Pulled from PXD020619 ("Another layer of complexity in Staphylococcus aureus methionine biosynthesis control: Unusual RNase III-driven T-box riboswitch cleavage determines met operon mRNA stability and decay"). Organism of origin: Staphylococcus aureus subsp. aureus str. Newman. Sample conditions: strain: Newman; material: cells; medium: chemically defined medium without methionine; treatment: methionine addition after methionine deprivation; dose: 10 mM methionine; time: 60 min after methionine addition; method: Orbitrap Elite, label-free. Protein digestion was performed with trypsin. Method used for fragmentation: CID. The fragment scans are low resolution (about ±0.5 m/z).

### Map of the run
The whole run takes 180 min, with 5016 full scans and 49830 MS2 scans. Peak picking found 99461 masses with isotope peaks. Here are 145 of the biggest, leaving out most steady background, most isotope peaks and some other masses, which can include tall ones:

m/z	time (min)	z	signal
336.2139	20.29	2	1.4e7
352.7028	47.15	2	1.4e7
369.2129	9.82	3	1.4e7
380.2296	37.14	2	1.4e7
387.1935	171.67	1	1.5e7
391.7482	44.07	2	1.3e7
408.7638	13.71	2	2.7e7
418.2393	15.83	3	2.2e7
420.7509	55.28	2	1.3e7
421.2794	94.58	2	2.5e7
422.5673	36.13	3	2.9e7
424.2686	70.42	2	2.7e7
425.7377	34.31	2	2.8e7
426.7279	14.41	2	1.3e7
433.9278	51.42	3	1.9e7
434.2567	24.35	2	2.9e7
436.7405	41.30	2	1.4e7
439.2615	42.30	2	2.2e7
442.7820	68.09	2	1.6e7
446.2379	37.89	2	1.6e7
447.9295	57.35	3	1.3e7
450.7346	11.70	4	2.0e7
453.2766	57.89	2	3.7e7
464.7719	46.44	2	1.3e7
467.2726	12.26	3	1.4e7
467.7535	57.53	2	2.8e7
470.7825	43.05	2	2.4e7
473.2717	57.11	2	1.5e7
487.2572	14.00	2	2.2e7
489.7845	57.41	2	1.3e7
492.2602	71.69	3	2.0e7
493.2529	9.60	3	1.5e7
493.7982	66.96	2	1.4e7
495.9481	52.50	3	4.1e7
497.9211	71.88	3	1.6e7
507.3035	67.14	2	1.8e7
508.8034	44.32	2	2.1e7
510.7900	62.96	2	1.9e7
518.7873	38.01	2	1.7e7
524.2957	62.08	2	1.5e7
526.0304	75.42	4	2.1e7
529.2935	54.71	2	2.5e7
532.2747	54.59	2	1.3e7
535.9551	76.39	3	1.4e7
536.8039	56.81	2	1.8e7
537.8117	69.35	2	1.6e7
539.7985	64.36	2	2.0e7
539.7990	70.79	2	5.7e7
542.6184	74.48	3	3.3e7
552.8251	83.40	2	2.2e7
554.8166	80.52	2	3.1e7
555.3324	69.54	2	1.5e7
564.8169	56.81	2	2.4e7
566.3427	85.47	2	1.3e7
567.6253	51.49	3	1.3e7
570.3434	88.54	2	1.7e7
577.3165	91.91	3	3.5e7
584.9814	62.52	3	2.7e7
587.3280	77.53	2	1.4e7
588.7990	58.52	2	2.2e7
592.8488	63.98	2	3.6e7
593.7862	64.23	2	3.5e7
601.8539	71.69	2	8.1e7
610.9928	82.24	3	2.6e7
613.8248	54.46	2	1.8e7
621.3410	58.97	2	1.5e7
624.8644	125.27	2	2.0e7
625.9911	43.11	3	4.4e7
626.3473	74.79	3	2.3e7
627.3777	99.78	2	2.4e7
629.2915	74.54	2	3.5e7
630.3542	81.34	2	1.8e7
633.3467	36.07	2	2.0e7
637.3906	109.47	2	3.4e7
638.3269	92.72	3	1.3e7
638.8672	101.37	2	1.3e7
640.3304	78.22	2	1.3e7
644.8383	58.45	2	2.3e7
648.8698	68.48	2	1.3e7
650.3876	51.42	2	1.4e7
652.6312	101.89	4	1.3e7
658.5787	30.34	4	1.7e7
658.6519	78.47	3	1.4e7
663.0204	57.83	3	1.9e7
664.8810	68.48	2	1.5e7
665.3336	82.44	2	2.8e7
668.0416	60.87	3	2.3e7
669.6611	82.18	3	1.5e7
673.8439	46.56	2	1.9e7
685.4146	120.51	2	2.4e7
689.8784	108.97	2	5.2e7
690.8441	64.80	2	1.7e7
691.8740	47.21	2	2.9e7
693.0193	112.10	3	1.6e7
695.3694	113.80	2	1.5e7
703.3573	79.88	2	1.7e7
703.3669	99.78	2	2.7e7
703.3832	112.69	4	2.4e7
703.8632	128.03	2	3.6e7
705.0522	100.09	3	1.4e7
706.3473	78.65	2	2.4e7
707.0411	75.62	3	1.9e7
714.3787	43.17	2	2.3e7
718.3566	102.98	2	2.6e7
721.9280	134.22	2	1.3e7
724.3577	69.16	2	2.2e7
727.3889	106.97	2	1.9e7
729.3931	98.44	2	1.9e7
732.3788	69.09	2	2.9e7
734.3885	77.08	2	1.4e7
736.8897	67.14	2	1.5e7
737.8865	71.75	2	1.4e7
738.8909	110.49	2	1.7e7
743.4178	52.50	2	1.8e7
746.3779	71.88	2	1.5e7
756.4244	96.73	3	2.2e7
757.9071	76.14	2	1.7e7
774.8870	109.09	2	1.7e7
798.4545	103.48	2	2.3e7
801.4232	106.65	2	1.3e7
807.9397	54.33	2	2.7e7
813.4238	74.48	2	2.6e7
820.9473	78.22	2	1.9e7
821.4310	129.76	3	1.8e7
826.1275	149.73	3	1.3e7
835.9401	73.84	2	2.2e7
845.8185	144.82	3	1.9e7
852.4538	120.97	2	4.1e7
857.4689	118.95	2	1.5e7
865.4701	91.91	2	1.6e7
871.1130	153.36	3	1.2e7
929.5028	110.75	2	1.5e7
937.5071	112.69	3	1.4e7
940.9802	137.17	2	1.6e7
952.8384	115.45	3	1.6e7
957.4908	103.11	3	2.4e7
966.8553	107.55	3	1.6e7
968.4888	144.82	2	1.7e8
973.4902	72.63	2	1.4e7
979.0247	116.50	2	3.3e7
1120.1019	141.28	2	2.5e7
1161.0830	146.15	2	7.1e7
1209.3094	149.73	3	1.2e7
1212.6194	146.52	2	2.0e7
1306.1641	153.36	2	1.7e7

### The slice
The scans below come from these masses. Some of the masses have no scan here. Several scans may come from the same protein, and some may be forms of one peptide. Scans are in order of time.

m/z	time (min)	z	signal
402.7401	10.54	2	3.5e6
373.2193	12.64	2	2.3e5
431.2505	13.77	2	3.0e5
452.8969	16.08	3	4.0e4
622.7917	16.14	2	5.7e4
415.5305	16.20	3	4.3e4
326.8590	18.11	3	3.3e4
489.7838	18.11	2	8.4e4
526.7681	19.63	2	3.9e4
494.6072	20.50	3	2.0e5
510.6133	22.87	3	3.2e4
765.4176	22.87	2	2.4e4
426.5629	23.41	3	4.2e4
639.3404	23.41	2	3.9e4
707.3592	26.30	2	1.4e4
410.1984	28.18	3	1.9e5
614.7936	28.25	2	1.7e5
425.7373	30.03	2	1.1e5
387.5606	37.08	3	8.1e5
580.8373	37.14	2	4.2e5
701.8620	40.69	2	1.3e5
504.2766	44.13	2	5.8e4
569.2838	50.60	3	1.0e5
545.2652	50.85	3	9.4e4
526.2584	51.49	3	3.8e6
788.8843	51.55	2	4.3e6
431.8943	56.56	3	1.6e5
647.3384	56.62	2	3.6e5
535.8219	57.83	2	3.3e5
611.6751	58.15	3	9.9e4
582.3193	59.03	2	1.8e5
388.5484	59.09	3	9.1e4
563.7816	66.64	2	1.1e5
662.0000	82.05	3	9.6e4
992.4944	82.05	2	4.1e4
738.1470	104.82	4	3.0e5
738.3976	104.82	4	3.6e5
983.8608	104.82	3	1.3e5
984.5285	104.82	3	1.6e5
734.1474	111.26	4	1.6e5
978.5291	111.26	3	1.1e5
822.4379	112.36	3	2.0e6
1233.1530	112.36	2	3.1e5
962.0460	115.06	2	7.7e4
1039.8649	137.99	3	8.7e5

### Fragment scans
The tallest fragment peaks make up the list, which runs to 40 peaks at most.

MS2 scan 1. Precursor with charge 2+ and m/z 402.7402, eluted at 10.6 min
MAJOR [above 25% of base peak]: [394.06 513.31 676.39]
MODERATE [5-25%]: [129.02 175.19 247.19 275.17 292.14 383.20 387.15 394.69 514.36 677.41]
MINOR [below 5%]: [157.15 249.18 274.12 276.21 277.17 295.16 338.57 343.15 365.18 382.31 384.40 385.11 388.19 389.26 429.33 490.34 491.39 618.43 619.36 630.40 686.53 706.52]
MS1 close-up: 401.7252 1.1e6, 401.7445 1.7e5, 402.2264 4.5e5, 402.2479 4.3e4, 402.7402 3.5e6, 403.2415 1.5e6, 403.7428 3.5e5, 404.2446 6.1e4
Peptide candidates:
#1 KYLGPAR 98%
Peak assignments: 175.19 = y1, 274.12 = b2-H2O, 275.17 = b2-NH3, 292.14 = b2, 343.15 = y3, 382.31 = y4-H2O, 383.20 = y4-NH3, 387.15 = b3-H2O, 394.06 = p-H2O++, 394.69 = p-NH3++, 513.31 = y5, 514.36 = y5 iso1, 630.40 = b6, 676.39 = y6, 677.41 = y6 iso1

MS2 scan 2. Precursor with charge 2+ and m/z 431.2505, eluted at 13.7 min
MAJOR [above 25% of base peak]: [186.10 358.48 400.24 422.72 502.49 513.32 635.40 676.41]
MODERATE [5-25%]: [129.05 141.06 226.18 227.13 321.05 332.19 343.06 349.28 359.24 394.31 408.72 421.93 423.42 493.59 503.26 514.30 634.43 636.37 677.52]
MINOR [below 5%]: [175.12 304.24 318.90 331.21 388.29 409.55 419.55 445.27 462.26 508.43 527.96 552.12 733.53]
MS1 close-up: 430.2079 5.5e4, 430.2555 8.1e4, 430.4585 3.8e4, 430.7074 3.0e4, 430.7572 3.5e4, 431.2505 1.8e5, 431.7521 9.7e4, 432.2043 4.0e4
Relative to scan 1, this peptide measures about 57.02 Da heavier. Recurring here: scan 1's y1, y3, y5 and y6. Shifted by that mass: that scan's b2 to 349.28.
Peptide candidates:
#1 [+57.0215]-KYLGPAR 65%
#2 K[+57.0215]YLGPAR 25%
Peak assignments (best match): 175.12 = y1, 186.10 = b1, 321.05 = a2, 331.21 = b2-H2O, 332.19 = b2-NH3, 343.06 = y3, 349.28 = b2, 400.24 = y4, 422.72 = p-H2O++, 445.27 = b3-NH3, 462.26 = b3, 513.32 = y5, 514.30 = y5 iso1, 676.41 = y6, 677.52 = y6 iso1

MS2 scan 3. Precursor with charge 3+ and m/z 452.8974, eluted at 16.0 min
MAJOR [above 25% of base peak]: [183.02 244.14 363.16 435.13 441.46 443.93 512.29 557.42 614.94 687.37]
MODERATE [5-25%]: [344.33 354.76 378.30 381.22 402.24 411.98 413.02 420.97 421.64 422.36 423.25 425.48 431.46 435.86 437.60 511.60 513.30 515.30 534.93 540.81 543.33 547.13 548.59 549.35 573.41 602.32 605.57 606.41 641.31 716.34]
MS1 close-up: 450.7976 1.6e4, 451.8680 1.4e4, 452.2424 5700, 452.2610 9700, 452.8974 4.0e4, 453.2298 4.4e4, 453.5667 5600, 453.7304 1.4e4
Peptide candidates:
#1 KC[+57.0215]ILSNEMHPK 99%
Peak assignments: 244.14 = y2, 378.30 = y6++, 381.22 = y3, 402.24 = b3, 421.64 = y7++, 423.25 = b7++, 512.29 = y4, 513.30 = y4 iso1, 515.30 = b4, 534.93 = y9++, 557.42 = b9++, 602.32 = b5, 614.94 = y10++, 641.31 = y5, 716.34 = b6

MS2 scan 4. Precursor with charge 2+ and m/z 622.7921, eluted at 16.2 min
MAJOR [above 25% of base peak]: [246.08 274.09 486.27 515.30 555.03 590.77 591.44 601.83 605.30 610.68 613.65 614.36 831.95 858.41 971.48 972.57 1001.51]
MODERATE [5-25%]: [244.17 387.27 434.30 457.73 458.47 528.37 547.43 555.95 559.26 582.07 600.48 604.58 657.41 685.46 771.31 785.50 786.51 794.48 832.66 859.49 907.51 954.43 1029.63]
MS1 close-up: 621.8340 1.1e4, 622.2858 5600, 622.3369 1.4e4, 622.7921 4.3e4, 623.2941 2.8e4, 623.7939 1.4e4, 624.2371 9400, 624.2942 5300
Peptide candidates:
#1 C[+57.0215]ILSNEM[+15.9949]HPK 99%
Peak assignments: 244.17 = y2, 246.08 = a2, 274.09 = b2, 387.27 = b3, 486.27 = y8++, 528.37 = y4, 613.65 = p-H2O++, 657.41 = y5, 771.31 = y6, 858.41 = y7, 859.49 = y7 iso1, 954.43 = y8-NH3, 971.48 = y8, 972.57 = y8 iso1, 1001.51 = b8

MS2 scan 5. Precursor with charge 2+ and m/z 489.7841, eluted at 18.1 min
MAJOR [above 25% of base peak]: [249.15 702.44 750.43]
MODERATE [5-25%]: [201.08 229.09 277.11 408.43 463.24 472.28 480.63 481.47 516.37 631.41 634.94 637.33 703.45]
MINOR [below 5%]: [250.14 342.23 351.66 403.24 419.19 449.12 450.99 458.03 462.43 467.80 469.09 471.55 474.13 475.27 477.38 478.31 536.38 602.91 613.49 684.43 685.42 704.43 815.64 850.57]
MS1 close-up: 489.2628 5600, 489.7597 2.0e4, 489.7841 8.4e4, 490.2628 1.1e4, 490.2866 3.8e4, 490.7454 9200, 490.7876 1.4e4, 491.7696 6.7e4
Peptide candidates:
#1 YIADIQKK 99%
Peak assignments: 249.15 = a2, 277.11 = b2, 403.24 = y3, 408.43 = y7++, 463.24 = b4, 480.63 = p-H2O++, 516.37 = y4, 613.49 = y5-H2O, 631.41 = y5, 684.43 = y6-H2O, 702.44 = y6, 703.45 = y6 iso1, 704.43 = b6

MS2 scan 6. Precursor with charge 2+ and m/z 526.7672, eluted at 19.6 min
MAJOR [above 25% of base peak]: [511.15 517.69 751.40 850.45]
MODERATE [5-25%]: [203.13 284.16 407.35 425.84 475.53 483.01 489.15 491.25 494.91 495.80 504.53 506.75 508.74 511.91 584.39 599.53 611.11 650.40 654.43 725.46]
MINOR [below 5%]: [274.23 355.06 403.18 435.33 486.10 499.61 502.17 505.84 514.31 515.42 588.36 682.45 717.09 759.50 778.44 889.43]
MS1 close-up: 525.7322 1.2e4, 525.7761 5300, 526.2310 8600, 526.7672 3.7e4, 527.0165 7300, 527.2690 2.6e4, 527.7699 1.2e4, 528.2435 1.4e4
Peptide candidates:
#1 TTVTNEIM[+15.9949]K 99%
Peak assignments: 203.13 = b2, 274.23 = a3, 284.16 = b3-H2O, 403.18 = b4, 407.35 = y3, 425.84 = y7++, 517.69 = p-H2O++, 650.40 = y5, 751.40 = y6, 759.50 = b7, 850.45 = y7, 889.43 = b8-NH3

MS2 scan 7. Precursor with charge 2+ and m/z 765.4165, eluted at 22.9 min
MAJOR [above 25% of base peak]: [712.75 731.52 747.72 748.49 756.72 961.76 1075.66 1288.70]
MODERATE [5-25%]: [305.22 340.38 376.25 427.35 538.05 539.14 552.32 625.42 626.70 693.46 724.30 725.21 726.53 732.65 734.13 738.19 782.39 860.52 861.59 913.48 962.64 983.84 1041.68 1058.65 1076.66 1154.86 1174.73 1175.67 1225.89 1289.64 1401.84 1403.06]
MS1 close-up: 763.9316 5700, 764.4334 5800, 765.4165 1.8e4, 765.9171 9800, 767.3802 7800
Peptide candidates:
#1 KINVNTENQIASAK 99%
Peak assignments: 305.22 = y3, 376.25 = y4, 427.35 = a4, 552.32 = b5-NH3, 731.52 = y7, 732.65 = y7 iso1, 756.72 = p-H2O++, 860.52 = y8, 861.59 = y8 iso1, 913.48 = b8, 961.76 = y9, 962.64 = y9 iso1, 1041.68 = b9, 1058.65 = y10-NH3, 1075.66 = y10, 1076.66 = y10 iso1, 1154.86 = b10, 1174.73 = y11, 1225.89 = b11, 1288.70 = y12, 1289.64 = y12 iso1, 1401.84 = y13

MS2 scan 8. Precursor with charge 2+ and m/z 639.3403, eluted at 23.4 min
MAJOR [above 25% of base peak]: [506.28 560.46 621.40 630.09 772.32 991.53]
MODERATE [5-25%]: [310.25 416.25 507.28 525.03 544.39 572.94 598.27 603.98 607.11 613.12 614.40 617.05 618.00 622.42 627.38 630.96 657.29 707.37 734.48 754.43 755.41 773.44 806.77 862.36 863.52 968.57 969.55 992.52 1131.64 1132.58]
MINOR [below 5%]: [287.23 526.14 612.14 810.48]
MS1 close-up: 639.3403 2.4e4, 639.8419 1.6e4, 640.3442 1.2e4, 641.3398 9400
Peptide candidates:
#1 ASKEQLDPVYK 99%
Peak assignments: 287.23 = b3, 310.25 = y2, 416.25 = b4, 506.28 = y4, 507.28 = y4 iso1, 544.39 = b5, 560.46 = y9++, 603.98 = y10++, 621.40 = y5, 622.42 = y5 iso1, 630.09 = p-H2O++, 657.29 = b6, 734.48 = y6, 754.43 = b7-H2O, 772.32 = b7, 773.44 = b7 iso1, 968.57 = b9, 969.55 = b9 iso1, 991.53 = y8, 992.52 = y8 iso1, 1131.64 = b10, 1132.58 = b10 iso1

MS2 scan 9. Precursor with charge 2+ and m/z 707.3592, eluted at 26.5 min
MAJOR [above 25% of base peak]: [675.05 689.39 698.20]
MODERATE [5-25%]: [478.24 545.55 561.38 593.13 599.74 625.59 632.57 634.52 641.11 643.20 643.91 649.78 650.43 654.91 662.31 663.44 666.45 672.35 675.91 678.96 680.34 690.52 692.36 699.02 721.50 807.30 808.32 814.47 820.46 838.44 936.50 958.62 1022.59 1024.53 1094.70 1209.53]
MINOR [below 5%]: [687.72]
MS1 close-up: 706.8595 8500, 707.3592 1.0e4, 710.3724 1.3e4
Peptide candidates:
#1 GAYVSKDVAM[+15.9949]VEK picked at isotope +1 99%
Peak assignments: 478.24 = b5, 561.38 = y10++, 593.13 = y5, 643.20 = y11++, 692.36 = y6, 698.20 = p-H2O++, 721.50 = b7, 807.30 = y7, 808.32 = y7 iso1, 820.46 = b8, 1022.59 = y9

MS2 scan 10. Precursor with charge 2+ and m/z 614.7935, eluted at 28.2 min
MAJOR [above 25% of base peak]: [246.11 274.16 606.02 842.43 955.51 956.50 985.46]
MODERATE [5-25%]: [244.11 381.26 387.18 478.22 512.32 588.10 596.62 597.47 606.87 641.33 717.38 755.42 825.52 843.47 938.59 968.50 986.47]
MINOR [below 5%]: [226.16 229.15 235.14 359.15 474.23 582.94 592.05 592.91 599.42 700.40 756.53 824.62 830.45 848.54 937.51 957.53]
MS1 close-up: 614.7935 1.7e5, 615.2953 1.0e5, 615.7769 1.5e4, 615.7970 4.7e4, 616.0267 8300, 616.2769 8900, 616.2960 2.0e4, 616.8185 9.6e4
Against scan 4, this peptide measures about 16.00 Da lighter. Shared peaks include scan 4's b2, b3 and y2. Shifted by that mass: scan 4's b8 to 985.46, y4 to 512.32, y5 to 641.33, y6 to 755.42, y7 to 842.43.
Peptide candidates:
#1 C[+57.0215]ILSNEMHPK 99%
Peak assignments: 226.16 = y2-H2O, 244.11 = y2, 246.11 = a2, 274.16 = b2, 359.15 = a3, 381.26 = y3, 387.18 = b3, 474.23 = b4, 478.22 = y8++, 512.32 = y4, 606.02 = p-H2O++, 641.33 = y5, 700.40 = b6-NH3, 717.38 = b6, 755.42 = y6, 756.53 = y6 iso1, 825.52 = y7-NH3, 830.45 = b7-H2O, 842.43 = y7, 843.47 = y7 iso1, 848.54 = b7, 937.51 = y8-H2O, 938.59 = y8-NH3, 955.51 = y8, 956.50 = y8 iso1, 968.50 = b8-NH3, 985.46 = b8, 986.47 = b8 iso1

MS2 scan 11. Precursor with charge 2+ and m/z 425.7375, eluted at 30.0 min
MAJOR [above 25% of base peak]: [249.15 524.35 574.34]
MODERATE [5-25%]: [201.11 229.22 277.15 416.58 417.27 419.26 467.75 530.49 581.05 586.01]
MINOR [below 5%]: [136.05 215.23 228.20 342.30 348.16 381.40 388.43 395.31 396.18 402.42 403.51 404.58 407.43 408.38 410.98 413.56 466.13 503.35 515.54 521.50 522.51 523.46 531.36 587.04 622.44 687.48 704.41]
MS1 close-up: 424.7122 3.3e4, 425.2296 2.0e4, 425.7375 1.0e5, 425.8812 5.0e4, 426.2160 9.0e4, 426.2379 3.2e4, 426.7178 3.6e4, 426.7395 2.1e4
Compared with scan 5, this peptide measures about 128.09 Da lighter. Recurring here: that scan's b2 and b6. Moved by the same mass: scan 5's y4 to 388.43 (y3 here), y5 to 503.35 (y4 here), y6 to 574.34 (y5 here).
Peptide candidates:
#1 YIADIQK 75%
Peak assignments: 249.15 = a2, 277.15 = b2, 348.16 = b3, 388.43 = y3, 416.58 = p-H2O++, 503.35 = y4, 574.34 = y5, 704.41 = b6

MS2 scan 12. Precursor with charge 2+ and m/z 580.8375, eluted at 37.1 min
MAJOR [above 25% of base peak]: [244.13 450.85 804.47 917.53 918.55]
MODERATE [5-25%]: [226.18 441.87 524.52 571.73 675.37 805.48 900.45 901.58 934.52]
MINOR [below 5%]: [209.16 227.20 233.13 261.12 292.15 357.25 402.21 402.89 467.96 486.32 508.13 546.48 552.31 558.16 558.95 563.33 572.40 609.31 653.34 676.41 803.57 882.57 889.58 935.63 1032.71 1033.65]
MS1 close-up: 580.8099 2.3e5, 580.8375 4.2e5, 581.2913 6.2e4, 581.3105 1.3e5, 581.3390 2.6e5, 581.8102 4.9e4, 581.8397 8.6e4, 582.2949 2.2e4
Peptide candidates:
#1 LIYREEIPK 99%
Peak assignments: 209.16 = b2-H2O, 226.18 = y2-H2O, 244.13 = y2, 357.25 = y3, 467.96 = y7++, 486.32 = y4, 524.52 = y8++, 546.48 = b4, 571.73 = p-H2O++, 675.37 = b5, 676.41 = b5 iso1, 804.47 = b6, 805.48 = b6 iso1, 889.58 = a7, 900.45 = b7-NH3, 901.58 = b7-NH3 iso1, 917.53 = b7, 918.55 = b7 iso1, 934.52 = y7, 935.63 = y7 iso1

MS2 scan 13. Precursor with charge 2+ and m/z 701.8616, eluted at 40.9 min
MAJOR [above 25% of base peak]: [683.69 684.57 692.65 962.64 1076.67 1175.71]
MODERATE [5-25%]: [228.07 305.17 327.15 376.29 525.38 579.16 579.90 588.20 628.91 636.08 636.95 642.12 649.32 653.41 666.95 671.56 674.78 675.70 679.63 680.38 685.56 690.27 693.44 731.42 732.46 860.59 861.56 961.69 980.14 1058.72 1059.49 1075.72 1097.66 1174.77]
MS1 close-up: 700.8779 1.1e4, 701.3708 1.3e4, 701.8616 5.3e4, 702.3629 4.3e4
Peptide candidates:
#1 INVNTEN[+0.9840]QIASAK 55%
#2 INVNTENQ[+0.9840]IASAK 40%
Peak assignments (best match): 305.17 = y3, 376.29 = y4, 525.38 = b5-NH3, 653.41 = b6-H2O, 671.56 = b6, 692.65 = p-H2O++, 732.46 = y7, 861.56 = y8, 962.64 = y9, 1076.67 = y10, 1175.71 = y11

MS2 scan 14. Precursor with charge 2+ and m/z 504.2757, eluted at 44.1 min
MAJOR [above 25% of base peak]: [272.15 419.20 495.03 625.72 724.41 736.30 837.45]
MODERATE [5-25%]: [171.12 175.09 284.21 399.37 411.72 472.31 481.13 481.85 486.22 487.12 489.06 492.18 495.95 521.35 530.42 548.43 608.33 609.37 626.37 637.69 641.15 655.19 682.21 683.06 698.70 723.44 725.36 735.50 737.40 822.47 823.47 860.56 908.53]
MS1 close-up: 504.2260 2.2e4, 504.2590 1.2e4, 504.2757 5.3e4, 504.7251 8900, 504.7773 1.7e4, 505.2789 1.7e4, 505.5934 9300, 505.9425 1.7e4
Peptide candidates:
#1 VAIDIM[+15.9949]TTK 99%
Peak assignments: 171.12 = b2, 284.21 = b3, 399.37 = b4, 419.20 = y7++, 495.03 = p-H2O++, 609.37 = y5, 724.41 = y6, 725.36 = y6 iso1, 837.45 = y7, 908.53 = y8

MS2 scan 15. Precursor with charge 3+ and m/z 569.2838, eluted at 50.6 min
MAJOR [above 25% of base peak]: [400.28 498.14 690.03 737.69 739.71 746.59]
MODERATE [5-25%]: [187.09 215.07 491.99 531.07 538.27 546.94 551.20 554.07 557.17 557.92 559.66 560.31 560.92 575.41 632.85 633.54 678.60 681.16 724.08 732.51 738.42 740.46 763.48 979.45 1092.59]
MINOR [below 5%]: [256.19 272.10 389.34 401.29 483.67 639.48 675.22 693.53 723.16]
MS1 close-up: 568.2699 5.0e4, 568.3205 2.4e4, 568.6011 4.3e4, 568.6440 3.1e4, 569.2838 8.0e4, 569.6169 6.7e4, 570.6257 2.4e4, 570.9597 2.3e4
Peptide candidates:
#1 DVLNN[+0.9840]DKEVYDPRK 95%
Peak assignments: 187.09 = a2, 215.07 = b2, 389.34 = y6++, 400.28 = y3, 401.29 = y3 iso1, 498.14 = y12+++, 531.07 = y13+++, 557.17 = b5, 575.41 = y9++, 632.85 = y10++, 681.16 = y11-H2O++ or y11-NH3++, 690.03 = y11++, 693.53 = b12-H2O++, 737.69 = y12-H2O++ or y12-NH3++, 746.59 = y12++

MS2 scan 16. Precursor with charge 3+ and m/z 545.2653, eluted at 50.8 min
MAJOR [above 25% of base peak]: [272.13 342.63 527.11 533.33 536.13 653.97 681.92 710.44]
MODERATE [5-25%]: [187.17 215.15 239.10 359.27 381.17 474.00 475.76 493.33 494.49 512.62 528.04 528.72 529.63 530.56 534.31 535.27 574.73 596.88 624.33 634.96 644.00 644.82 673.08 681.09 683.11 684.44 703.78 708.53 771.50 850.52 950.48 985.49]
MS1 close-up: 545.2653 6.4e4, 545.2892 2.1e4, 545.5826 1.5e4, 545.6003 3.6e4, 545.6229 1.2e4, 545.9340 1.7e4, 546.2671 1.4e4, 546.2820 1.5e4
Peptide candidates:
#1 DVLNNDK[+57.0215]EVYDPR 40%
#2 DVLNND[+57.0215]KEVYDPR 20%
#3 DVLNNDKE[+57.0215]VYDPR 15%
Peak assignments (best match): 187.17 = a2, 215.15 = b2, 272.13 = y2, 493.33 = b8++, 596.88 = y9++, 624.33 = b10++, 653.97 = y10++, 681.92 = b11++, 710.44 = y11++, 985.49 = b8

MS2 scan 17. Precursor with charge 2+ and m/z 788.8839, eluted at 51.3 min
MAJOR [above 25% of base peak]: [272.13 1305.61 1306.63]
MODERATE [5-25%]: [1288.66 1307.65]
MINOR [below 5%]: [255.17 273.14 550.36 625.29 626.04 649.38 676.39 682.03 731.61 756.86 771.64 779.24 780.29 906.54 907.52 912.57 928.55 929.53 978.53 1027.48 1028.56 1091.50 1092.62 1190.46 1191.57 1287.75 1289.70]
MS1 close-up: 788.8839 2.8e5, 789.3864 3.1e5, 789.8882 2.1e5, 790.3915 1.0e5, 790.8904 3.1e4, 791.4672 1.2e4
Peptide candidates:
#1 DVLNNDKEVYDPR 99%
Peak assignments: 272.13 = y2, 550.36 = y4, 649.38 = y5, 682.03 = y11++, 731.61 = y12++, 928.55 = b8, 929.53 = b8 iso1, 1027.48 = b9, 1028.56 = b9 iso1, 1190.46 = b10, 1288.66 = b11-NH3, 1289.70 = b11-NH3 iso1, 1305.61 = b11, 1306.63 = b11 iso1

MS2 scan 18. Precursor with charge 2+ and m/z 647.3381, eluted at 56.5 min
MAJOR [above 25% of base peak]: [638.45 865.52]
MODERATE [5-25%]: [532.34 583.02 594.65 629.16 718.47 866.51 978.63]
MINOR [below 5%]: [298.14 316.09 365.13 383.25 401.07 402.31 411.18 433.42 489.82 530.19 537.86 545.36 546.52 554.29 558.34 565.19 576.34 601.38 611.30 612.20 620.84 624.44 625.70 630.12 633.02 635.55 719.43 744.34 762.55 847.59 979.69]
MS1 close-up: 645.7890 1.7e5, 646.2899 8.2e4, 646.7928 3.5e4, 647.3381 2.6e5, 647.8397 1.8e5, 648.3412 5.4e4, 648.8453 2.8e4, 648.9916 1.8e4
Peptide candidates:
#1 EGEIFADVTGKK 99%
Peak assignments: 298.14 = b3-H2O, 316.09 = b3, 411.18 = b4-H2O, 433.42 = y4, 489.82 = y9++, 532.34 = y5, 558.34 = b5-H2O, 583.02 = y11++, 629.16 = b6-H2O, 630.12 = b6-H2O iso1, 638.45 = p-H2O++, 718.47 = y7, 719.43 = y7 iso1, 762.55 = b7, 865.52 = y8, 866.51 = y8 iso1, 978.63 = y9, 979.69 = y9 iso1

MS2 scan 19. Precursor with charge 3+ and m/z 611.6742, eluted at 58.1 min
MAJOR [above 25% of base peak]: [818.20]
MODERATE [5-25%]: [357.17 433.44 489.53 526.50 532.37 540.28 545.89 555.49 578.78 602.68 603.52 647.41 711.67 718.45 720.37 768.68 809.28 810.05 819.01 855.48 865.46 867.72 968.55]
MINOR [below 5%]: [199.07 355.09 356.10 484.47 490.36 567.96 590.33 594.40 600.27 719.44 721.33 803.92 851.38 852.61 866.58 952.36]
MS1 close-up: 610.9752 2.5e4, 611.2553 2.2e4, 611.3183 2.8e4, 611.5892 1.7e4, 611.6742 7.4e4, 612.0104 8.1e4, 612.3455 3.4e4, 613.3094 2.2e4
Compared with scan 18, this peptide measures about 539.34 Da heavier. Recurring here: that scan's y5, y7 and y8. Moved by the same mass: that scan's b3 to 855.48 (b8 here).
Peptide candidates:
#1 VVVNKEGEIFADVTGKK 99%
Peak assignments: 199.07 = b2, 433.44 = y8++ or y4, 532.37 = y5, 540.28 = b5, 647.41 = y6, 718.45 = y7, 719.44 = y7 iso1, 768.68 = y14++, 809.28 = y15-H2O++ or y15-NH3++, 818.20 = y15++, 855.48 = b8, 865.46 = y8, 866.58 = y8 iso1, 867.72 = y16++, 968.55 = b9

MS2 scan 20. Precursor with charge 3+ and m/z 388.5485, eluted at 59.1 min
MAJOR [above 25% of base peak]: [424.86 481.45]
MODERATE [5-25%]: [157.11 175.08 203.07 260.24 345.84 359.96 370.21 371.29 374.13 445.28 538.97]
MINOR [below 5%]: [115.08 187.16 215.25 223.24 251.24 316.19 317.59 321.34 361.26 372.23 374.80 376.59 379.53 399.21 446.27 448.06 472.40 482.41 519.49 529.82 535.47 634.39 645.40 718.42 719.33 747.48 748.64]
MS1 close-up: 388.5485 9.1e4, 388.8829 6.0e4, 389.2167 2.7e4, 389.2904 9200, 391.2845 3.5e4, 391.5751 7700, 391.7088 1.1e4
Peptide candidates:
#1 SDITIDFKPK 99%
Peak assignments: 175.08 = a2, 203.07 = b2, 260.24 = y4++, 316.19 = b3, 317.59 = y5++, 374.13 = y6++, 399.21 = b4-H2O, 424.86 = y7++, 472.40 = y8-H2O++, 481.45 = y8++, 538.97 = y9++, 634.39 = y5, 747.48 = y6, 748.64 = y6 iso1

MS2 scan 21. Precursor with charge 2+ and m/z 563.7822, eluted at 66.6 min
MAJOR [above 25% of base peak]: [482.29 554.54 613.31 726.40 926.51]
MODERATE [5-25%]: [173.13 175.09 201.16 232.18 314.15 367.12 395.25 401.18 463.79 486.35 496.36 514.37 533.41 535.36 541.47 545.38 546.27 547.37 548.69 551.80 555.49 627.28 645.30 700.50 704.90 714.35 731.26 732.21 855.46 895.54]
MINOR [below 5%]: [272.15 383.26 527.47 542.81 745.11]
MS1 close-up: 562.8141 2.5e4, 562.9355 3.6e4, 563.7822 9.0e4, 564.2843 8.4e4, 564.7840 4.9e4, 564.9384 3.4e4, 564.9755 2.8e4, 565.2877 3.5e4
Peptide candidates:
#1 TVAELMSYGR 99%
Peak assignments: 173.13 = a2, 175.09 = y1, 201.16 = b2, 232.18 = y2, 272.15 = b3, 383.26 = b4-H2O, 395.25 = y3, 401.18 = b4, 463.79 = y8++, 482.29 = y4, 486.35 = a5, 496.36 = b5-H2O, 514.37 = b5, 554.54 = p-H2O++, 613.31 = y5, 627.28 = b6-H2O, 645.30 = b6, 714.35 = b7-H2O, 726.40 = y6, 855.46 = y7, 895.54 = b8, 926.51 = y8

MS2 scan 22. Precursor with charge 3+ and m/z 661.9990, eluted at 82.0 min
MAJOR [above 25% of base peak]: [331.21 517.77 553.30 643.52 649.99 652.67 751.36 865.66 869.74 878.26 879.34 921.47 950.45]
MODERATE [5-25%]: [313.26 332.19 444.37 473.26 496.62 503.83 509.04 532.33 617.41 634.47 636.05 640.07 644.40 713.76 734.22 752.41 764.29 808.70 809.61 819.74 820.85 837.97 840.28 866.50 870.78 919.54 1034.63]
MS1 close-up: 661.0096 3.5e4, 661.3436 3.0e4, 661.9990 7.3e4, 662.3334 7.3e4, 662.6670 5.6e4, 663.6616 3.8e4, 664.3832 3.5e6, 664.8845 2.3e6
Peptide candidates:
#1 NLEGHSVALLAQDYYYK 99%
Peak assignments: 473.26 = y3, 517.77 = b10++, 532.33 = y8++, 553.30 = b11++, 617.41 = b12++, 751.36 = y5, 752.41 = y5 iso1, 837.97 = b15++, 879.34 = y6, 919.54 = b16++, 921.47 = b9, 950.45 = y7, 1034.63 = b10

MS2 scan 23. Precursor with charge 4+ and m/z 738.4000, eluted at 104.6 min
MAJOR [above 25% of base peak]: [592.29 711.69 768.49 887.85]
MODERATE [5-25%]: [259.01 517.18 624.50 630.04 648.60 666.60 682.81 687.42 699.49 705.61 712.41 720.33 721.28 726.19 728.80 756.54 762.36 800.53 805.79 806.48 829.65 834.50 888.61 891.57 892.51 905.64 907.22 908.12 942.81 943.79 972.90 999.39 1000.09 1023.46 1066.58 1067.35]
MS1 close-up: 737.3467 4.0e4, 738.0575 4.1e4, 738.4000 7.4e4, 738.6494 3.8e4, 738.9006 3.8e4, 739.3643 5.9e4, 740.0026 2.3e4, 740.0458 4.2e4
Peptide candidates:
#1 EM[+15.9949]EEIGLSTGLPLVLHGGTGIPTKDIQK picked at isotope +1 90%
Peak assignments: 592.29 = y17+++, 630.04 = y18+++, 648.60 = b5, 682.81 = y20+++, 687.42 = b6-H2O, 705.61 = b6, 711.69 = y21+++, 768.49 = y23+++, 829.65 = y7, 887.85 = y17++, 905.64 = b8, 942.81 = y8, 943.79 = y8 iso1, 972.90 = y19++, 1023.46 = y20++

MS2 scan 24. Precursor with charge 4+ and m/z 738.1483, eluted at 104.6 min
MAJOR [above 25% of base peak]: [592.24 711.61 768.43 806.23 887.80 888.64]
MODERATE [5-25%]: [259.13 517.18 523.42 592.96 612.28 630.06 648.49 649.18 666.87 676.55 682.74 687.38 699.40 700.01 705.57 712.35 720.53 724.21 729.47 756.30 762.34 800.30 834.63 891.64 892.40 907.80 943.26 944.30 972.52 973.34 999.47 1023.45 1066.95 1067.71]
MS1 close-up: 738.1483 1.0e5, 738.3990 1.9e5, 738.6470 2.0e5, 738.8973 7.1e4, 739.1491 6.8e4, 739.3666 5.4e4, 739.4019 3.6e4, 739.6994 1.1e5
Peptide candidates:
#1 EM[+15.9949]EEIGLSTGLPLVLHGGTGIPTKDIQK 90%
Peak assignments: 259.13 = b2-H2O, 517.18 = b4-H2O, 592.24 = y17+++, 630.06 = y18+++ or b5-H2O, 682.74 = y20+++, 687.38 = b6-H2O, 711.61 = y21+++, 768.43 = y23+++, 800.30 = b7-H2O or b15++, 806.23 = y24+++, 887.80 = y17++, 944.30 = y18++, 972.52 = y19++, 999.47 = y9, 1023.45 = y20++, 1066.95 = y21++

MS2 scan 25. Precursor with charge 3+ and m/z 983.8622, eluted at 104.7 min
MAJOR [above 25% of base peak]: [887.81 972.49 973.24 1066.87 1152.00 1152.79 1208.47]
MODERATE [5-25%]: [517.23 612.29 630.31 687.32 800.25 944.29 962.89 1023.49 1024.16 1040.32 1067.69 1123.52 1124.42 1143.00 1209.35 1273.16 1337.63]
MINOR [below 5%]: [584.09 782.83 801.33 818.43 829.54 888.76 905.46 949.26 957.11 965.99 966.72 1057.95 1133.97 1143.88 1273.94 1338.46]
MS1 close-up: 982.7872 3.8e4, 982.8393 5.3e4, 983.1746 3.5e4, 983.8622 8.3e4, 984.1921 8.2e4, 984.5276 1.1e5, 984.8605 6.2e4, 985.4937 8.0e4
Same neutral mass as scan 24, in a different charge state and at about the same time. Shared peaks include that scan's y17++, y18++, y19++, y20++ and y21++.
Peptide candidates:
#1 EM[+15.9949]EEIGLSTGLPLVLHGGTGIPTKDIQK 99%
Peak assignments: 517.23 = b4-H2O, 630.31 = b5-H2O, 687.32 = b6-H2O, 818.43 = b7, 829.54 = y7, 887.81 = y17++, 905.46 = b8, 944.29 = y18++, 972.49 = y19++, 1023.49 = y20++, 1066.87 = y21++, 1123.52 = y22++, 1152.00 = y23++, 1208.47 = y24++, 1337.63 = y26++

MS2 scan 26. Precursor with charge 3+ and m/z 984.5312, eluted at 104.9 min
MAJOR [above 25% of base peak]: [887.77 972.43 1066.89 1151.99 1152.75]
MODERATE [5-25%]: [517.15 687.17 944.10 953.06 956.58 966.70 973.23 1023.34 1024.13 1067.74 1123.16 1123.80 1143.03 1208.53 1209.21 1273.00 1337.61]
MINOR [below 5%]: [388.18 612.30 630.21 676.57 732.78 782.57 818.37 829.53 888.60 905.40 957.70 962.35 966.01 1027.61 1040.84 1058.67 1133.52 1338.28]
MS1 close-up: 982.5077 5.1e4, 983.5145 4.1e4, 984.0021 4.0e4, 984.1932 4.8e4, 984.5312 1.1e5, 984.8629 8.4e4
Peptide candidates:
#1 EM[+15.9949]EEIGLSTGLPLVLHGGTGIPTKDIQK picked at isotope +2 99%
Peak assignments: 517.15 = b4-H2O, 630.21 = b5-H2O, 687.17 = b6-H2O, 732.78 = y14++, 782.57 = y15++, 818.37 = b7, 829.53 = y7, 887.77 = y17++, 905.40 = b8, 944.10 = y18++, 972.43 = y19++, 1023.34 = y20++, 1066.89 = y21++, 1123.16 = y22++, 1151.99 = y23++, 1208.53 = y24++, 1273.00 = y25++ or b25-H2O++, 1337.61 = y26++, 1338.28 = b26++

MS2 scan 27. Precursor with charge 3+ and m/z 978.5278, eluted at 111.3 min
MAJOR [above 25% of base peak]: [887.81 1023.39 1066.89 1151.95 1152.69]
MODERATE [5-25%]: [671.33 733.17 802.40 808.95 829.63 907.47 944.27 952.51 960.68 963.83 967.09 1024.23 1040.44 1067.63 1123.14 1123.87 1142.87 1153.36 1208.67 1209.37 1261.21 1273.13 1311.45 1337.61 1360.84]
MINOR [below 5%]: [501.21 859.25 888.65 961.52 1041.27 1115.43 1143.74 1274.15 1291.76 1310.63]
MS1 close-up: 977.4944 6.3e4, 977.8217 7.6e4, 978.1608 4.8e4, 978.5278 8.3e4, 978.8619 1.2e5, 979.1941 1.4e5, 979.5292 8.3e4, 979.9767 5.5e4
Relative to scan 24, the neutral mass is about 16.00 Da lighter. The peaks in common include that scan's y17++, y18++, y20++ and y21++.
Peptide candidates:
#1 EMEEIGLSTGLPLVLHGGTGIPTKDIQK 90%
Peak assignments: 501.21 = b4-H2O, 671.33 = b6-H2O, 733.17 = y14++, 802.40 = b7, 829.63 = y7, 887.81 = y17++, 944.27 = y18++, 963.83 = y19-H2O++, 1023.39 = y20++, 1066.89 = y21++, 1123.14 = y22++, 1151.95 = y23++ or b23++, 1208.67 = y24++, 1273.13 = y25++, 1337.61 = y26++

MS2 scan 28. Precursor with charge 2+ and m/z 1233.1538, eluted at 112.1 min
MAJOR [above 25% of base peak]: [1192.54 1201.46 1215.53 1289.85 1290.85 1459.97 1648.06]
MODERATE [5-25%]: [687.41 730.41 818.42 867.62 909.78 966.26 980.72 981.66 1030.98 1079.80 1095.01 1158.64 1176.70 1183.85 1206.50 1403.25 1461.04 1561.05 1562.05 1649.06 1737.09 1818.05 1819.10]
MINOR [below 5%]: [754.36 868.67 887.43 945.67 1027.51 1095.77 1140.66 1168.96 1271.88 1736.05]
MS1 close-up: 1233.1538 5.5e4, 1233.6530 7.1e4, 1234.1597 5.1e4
Relative to scan 25, the neutral mass is about 484.27 Da lighter. Shared peaks include scan 25's b7. Shifted by that mass, divided by the ion's charge: that scan's y23++ to 909.78 (y19++ here), y24++ to 966.26 (y20++ here).
Peptide candidates:
#1 EM[+15.9949]EEIGLSTGLPLVLHGGTGIPTK 99%
Peak assignments: 687.41 = b6-H2O, 730.41 = y8 or y15++, 818.42 = b7, 867.62 = y9, 868.67 = y9 iso1, 887.43 = b8-H2O, 909.78 = y19++, 966.26 = y20++, 980.72 = y10, 981.66 = y10 iso1, 1030.98 = y21++, 1079.80 = y11, 1158.64 = b11-H2O, 1168.96 = y23++, 1176.70 = b11, 1271.88 = y13-H2O, 1289.85 = y13, 1290.85 = y13 iso1, 1459.97 = y15, 1461.04 = y15 iso1, 1561.05 = y16, 1562.05 = y16 iso1, 1648.06 = y17, 1649.06 = y17 iso1, 1736.05 = b16, 1737.09 = b16 iso1, 1818.05 = y19, 1819.10 = y19 iso1

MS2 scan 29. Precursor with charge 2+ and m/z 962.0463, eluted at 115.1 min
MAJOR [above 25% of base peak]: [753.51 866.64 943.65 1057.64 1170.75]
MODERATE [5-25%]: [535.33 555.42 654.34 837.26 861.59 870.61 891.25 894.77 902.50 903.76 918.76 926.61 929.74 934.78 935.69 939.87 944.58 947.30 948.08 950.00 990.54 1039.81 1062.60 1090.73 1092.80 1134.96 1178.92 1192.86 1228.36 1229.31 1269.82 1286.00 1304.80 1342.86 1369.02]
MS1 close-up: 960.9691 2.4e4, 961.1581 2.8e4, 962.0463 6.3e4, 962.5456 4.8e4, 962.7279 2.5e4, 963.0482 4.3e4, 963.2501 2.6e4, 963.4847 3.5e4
Peptide candidates:
#1 [+57.0215]-AIVDVVVIPVGTEGPSVSK 35%
Peak assignments: 555.42 = b5, 654.34 = b6, 753.51 = b7, 861.59 = y9, 866.64 = b8, 935.69 = a9, 943.65 = y10-NH3, 944.58 = y10-NH3 iso1, 1057.64 = y11, 1170.75 = y12, 1192.86 = a12, 1269.82 = y13, 1369.02 = y14

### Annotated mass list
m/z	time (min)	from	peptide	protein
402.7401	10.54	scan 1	KYLGPAR	fba
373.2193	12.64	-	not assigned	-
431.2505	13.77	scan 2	[+57.0215]-KYLGPAR (site uncertain)	fba
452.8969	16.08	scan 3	KC[+57.0215]ILSNEMHPK	ylxR
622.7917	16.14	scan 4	C[+57.0215]ILSNEM[+15.9949]HPK	ylxR
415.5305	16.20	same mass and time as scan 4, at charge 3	C[+57.0215]ILSNEM[+15.9949]HPK	ylxR
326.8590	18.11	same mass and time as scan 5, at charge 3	YIADIQKK	Uncharacterized protein (A0A0H3K8C7)
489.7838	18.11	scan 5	YIADIQKK	Uncharacterized protein (A0A0H3K8C7)
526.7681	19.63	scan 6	TTVTNEIM[+15.9949]K	udk
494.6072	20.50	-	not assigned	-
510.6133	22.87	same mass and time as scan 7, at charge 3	KINVNTENQIASAK	fba
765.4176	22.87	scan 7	KINVNTENQIASAK	fba
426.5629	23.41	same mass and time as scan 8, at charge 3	ASKEQLDPVYK	ylxR
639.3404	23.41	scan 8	ASKEQLDPVYK	ylxR
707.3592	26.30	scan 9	GAYVSKDVAM[+15.9949]VEK picked at isotope +1	ylxR
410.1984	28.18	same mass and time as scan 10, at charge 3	C[+57.0215]ILSNEMHPK	ylxR
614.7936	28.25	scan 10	C[+57.0215]ILSNEMHPK	ylxR
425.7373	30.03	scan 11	YIADIQK (uncertain)	Uncharacterized protein (A0A0H3K8C7), if the peptide is right
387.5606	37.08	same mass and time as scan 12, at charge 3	LIYREEIPK	ylxR
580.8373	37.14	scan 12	LIYREEIPK	ylxR
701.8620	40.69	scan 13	INVNTEN[+0.9840]QIASAK (site uncertain)	fba
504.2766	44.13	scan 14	VAIDIM[+15.9949]TTK	udk
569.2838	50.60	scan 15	DVLNN[+0.9840]DKEVYDPRK	fba
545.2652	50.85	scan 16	DVLNNDK[+57.0215]EVYDPR (only a guess)	fba, if the peptide is right
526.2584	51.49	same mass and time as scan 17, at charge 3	DVLNNDKEVYDPR	fba
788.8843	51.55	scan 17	DVLNNDKEVYDPR	fba
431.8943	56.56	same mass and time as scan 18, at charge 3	EGEIFADVTGKK	ylxR
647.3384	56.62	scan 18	EGEIFADVTGKK	ylxR
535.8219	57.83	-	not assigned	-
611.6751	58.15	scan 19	VVVNKEGEIFADVTGKK	ylxR
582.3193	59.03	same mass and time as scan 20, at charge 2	SDITIDFKPK	udk
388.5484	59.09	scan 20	SDITIDFKPK	udk
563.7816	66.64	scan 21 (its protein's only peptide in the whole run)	TVAELMSYGR	ureA (rests on one peptide)
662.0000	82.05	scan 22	NLEGHSVALLAQDYYYK	udk
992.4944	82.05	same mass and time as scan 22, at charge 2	NLEGHSVALLAQDYYYK	udk
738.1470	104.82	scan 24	EM[+15.9949]EEIGLSTGLPLVLHGGTGIPTKDIQK	fba
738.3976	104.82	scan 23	EM[+15.9949]EEIGLSTGLPLVLHGGTGIPTKDIQK picked at isotope +1	fba
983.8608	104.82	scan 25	EM[+15.9949]EEIGLSTGLPLVLHGGTGIPTKDIQK	fba
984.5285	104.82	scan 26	EM[+15.9949]EEIGLSTGLPLVLHGGTGIPTKDIQK picked at isotope +2	fba
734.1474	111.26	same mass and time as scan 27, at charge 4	EMEEIGLSTGLPLVLHGGTGIPTKDIQK	fba
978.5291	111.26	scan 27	EMEEIGLSTGLPLVLHGGTGIPTKDIQK	fba
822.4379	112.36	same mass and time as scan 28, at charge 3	EM[+15.9949]EEIGLSTGLPLVLHGGTGIPTK	fba
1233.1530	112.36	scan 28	EM[+15.9949]EEIGLSTGLPLVLHGGTGIPTK	fba
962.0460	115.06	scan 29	[+57.0215]-AIVDVVVIPVGTEGPSVSK (only a guess)	Uncharacterized protein (A0A0H3K8C7), if the peptide is right
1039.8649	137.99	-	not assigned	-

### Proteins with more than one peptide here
- Scans 1, 2, 7, 13, 15, 17, 23, 24, 25, 26, 27 and 28: 7 peptides of Fructose-bisphosphate aldolase (fba, P67477). These scans cover residues 194-221, 229-242 and 246-265 of its 286 residues. Scan 16 may belong here too.
- Scans 3, 4, 8, 9, 10, 12, 18 and 19: 7 peptides of DNA-binding protein (ylxR, W8TU12). These scans cover residues 10-20, 26-42, 46-58, 71-81 and 86-94 of its 94 residues.
- Scans 6, 14, 20 and 22: 4 peptides of Uridine kinase (udk, A6QHF2). These scans cover residues 18-43, 95-104 and 191-199 of its 207 residues.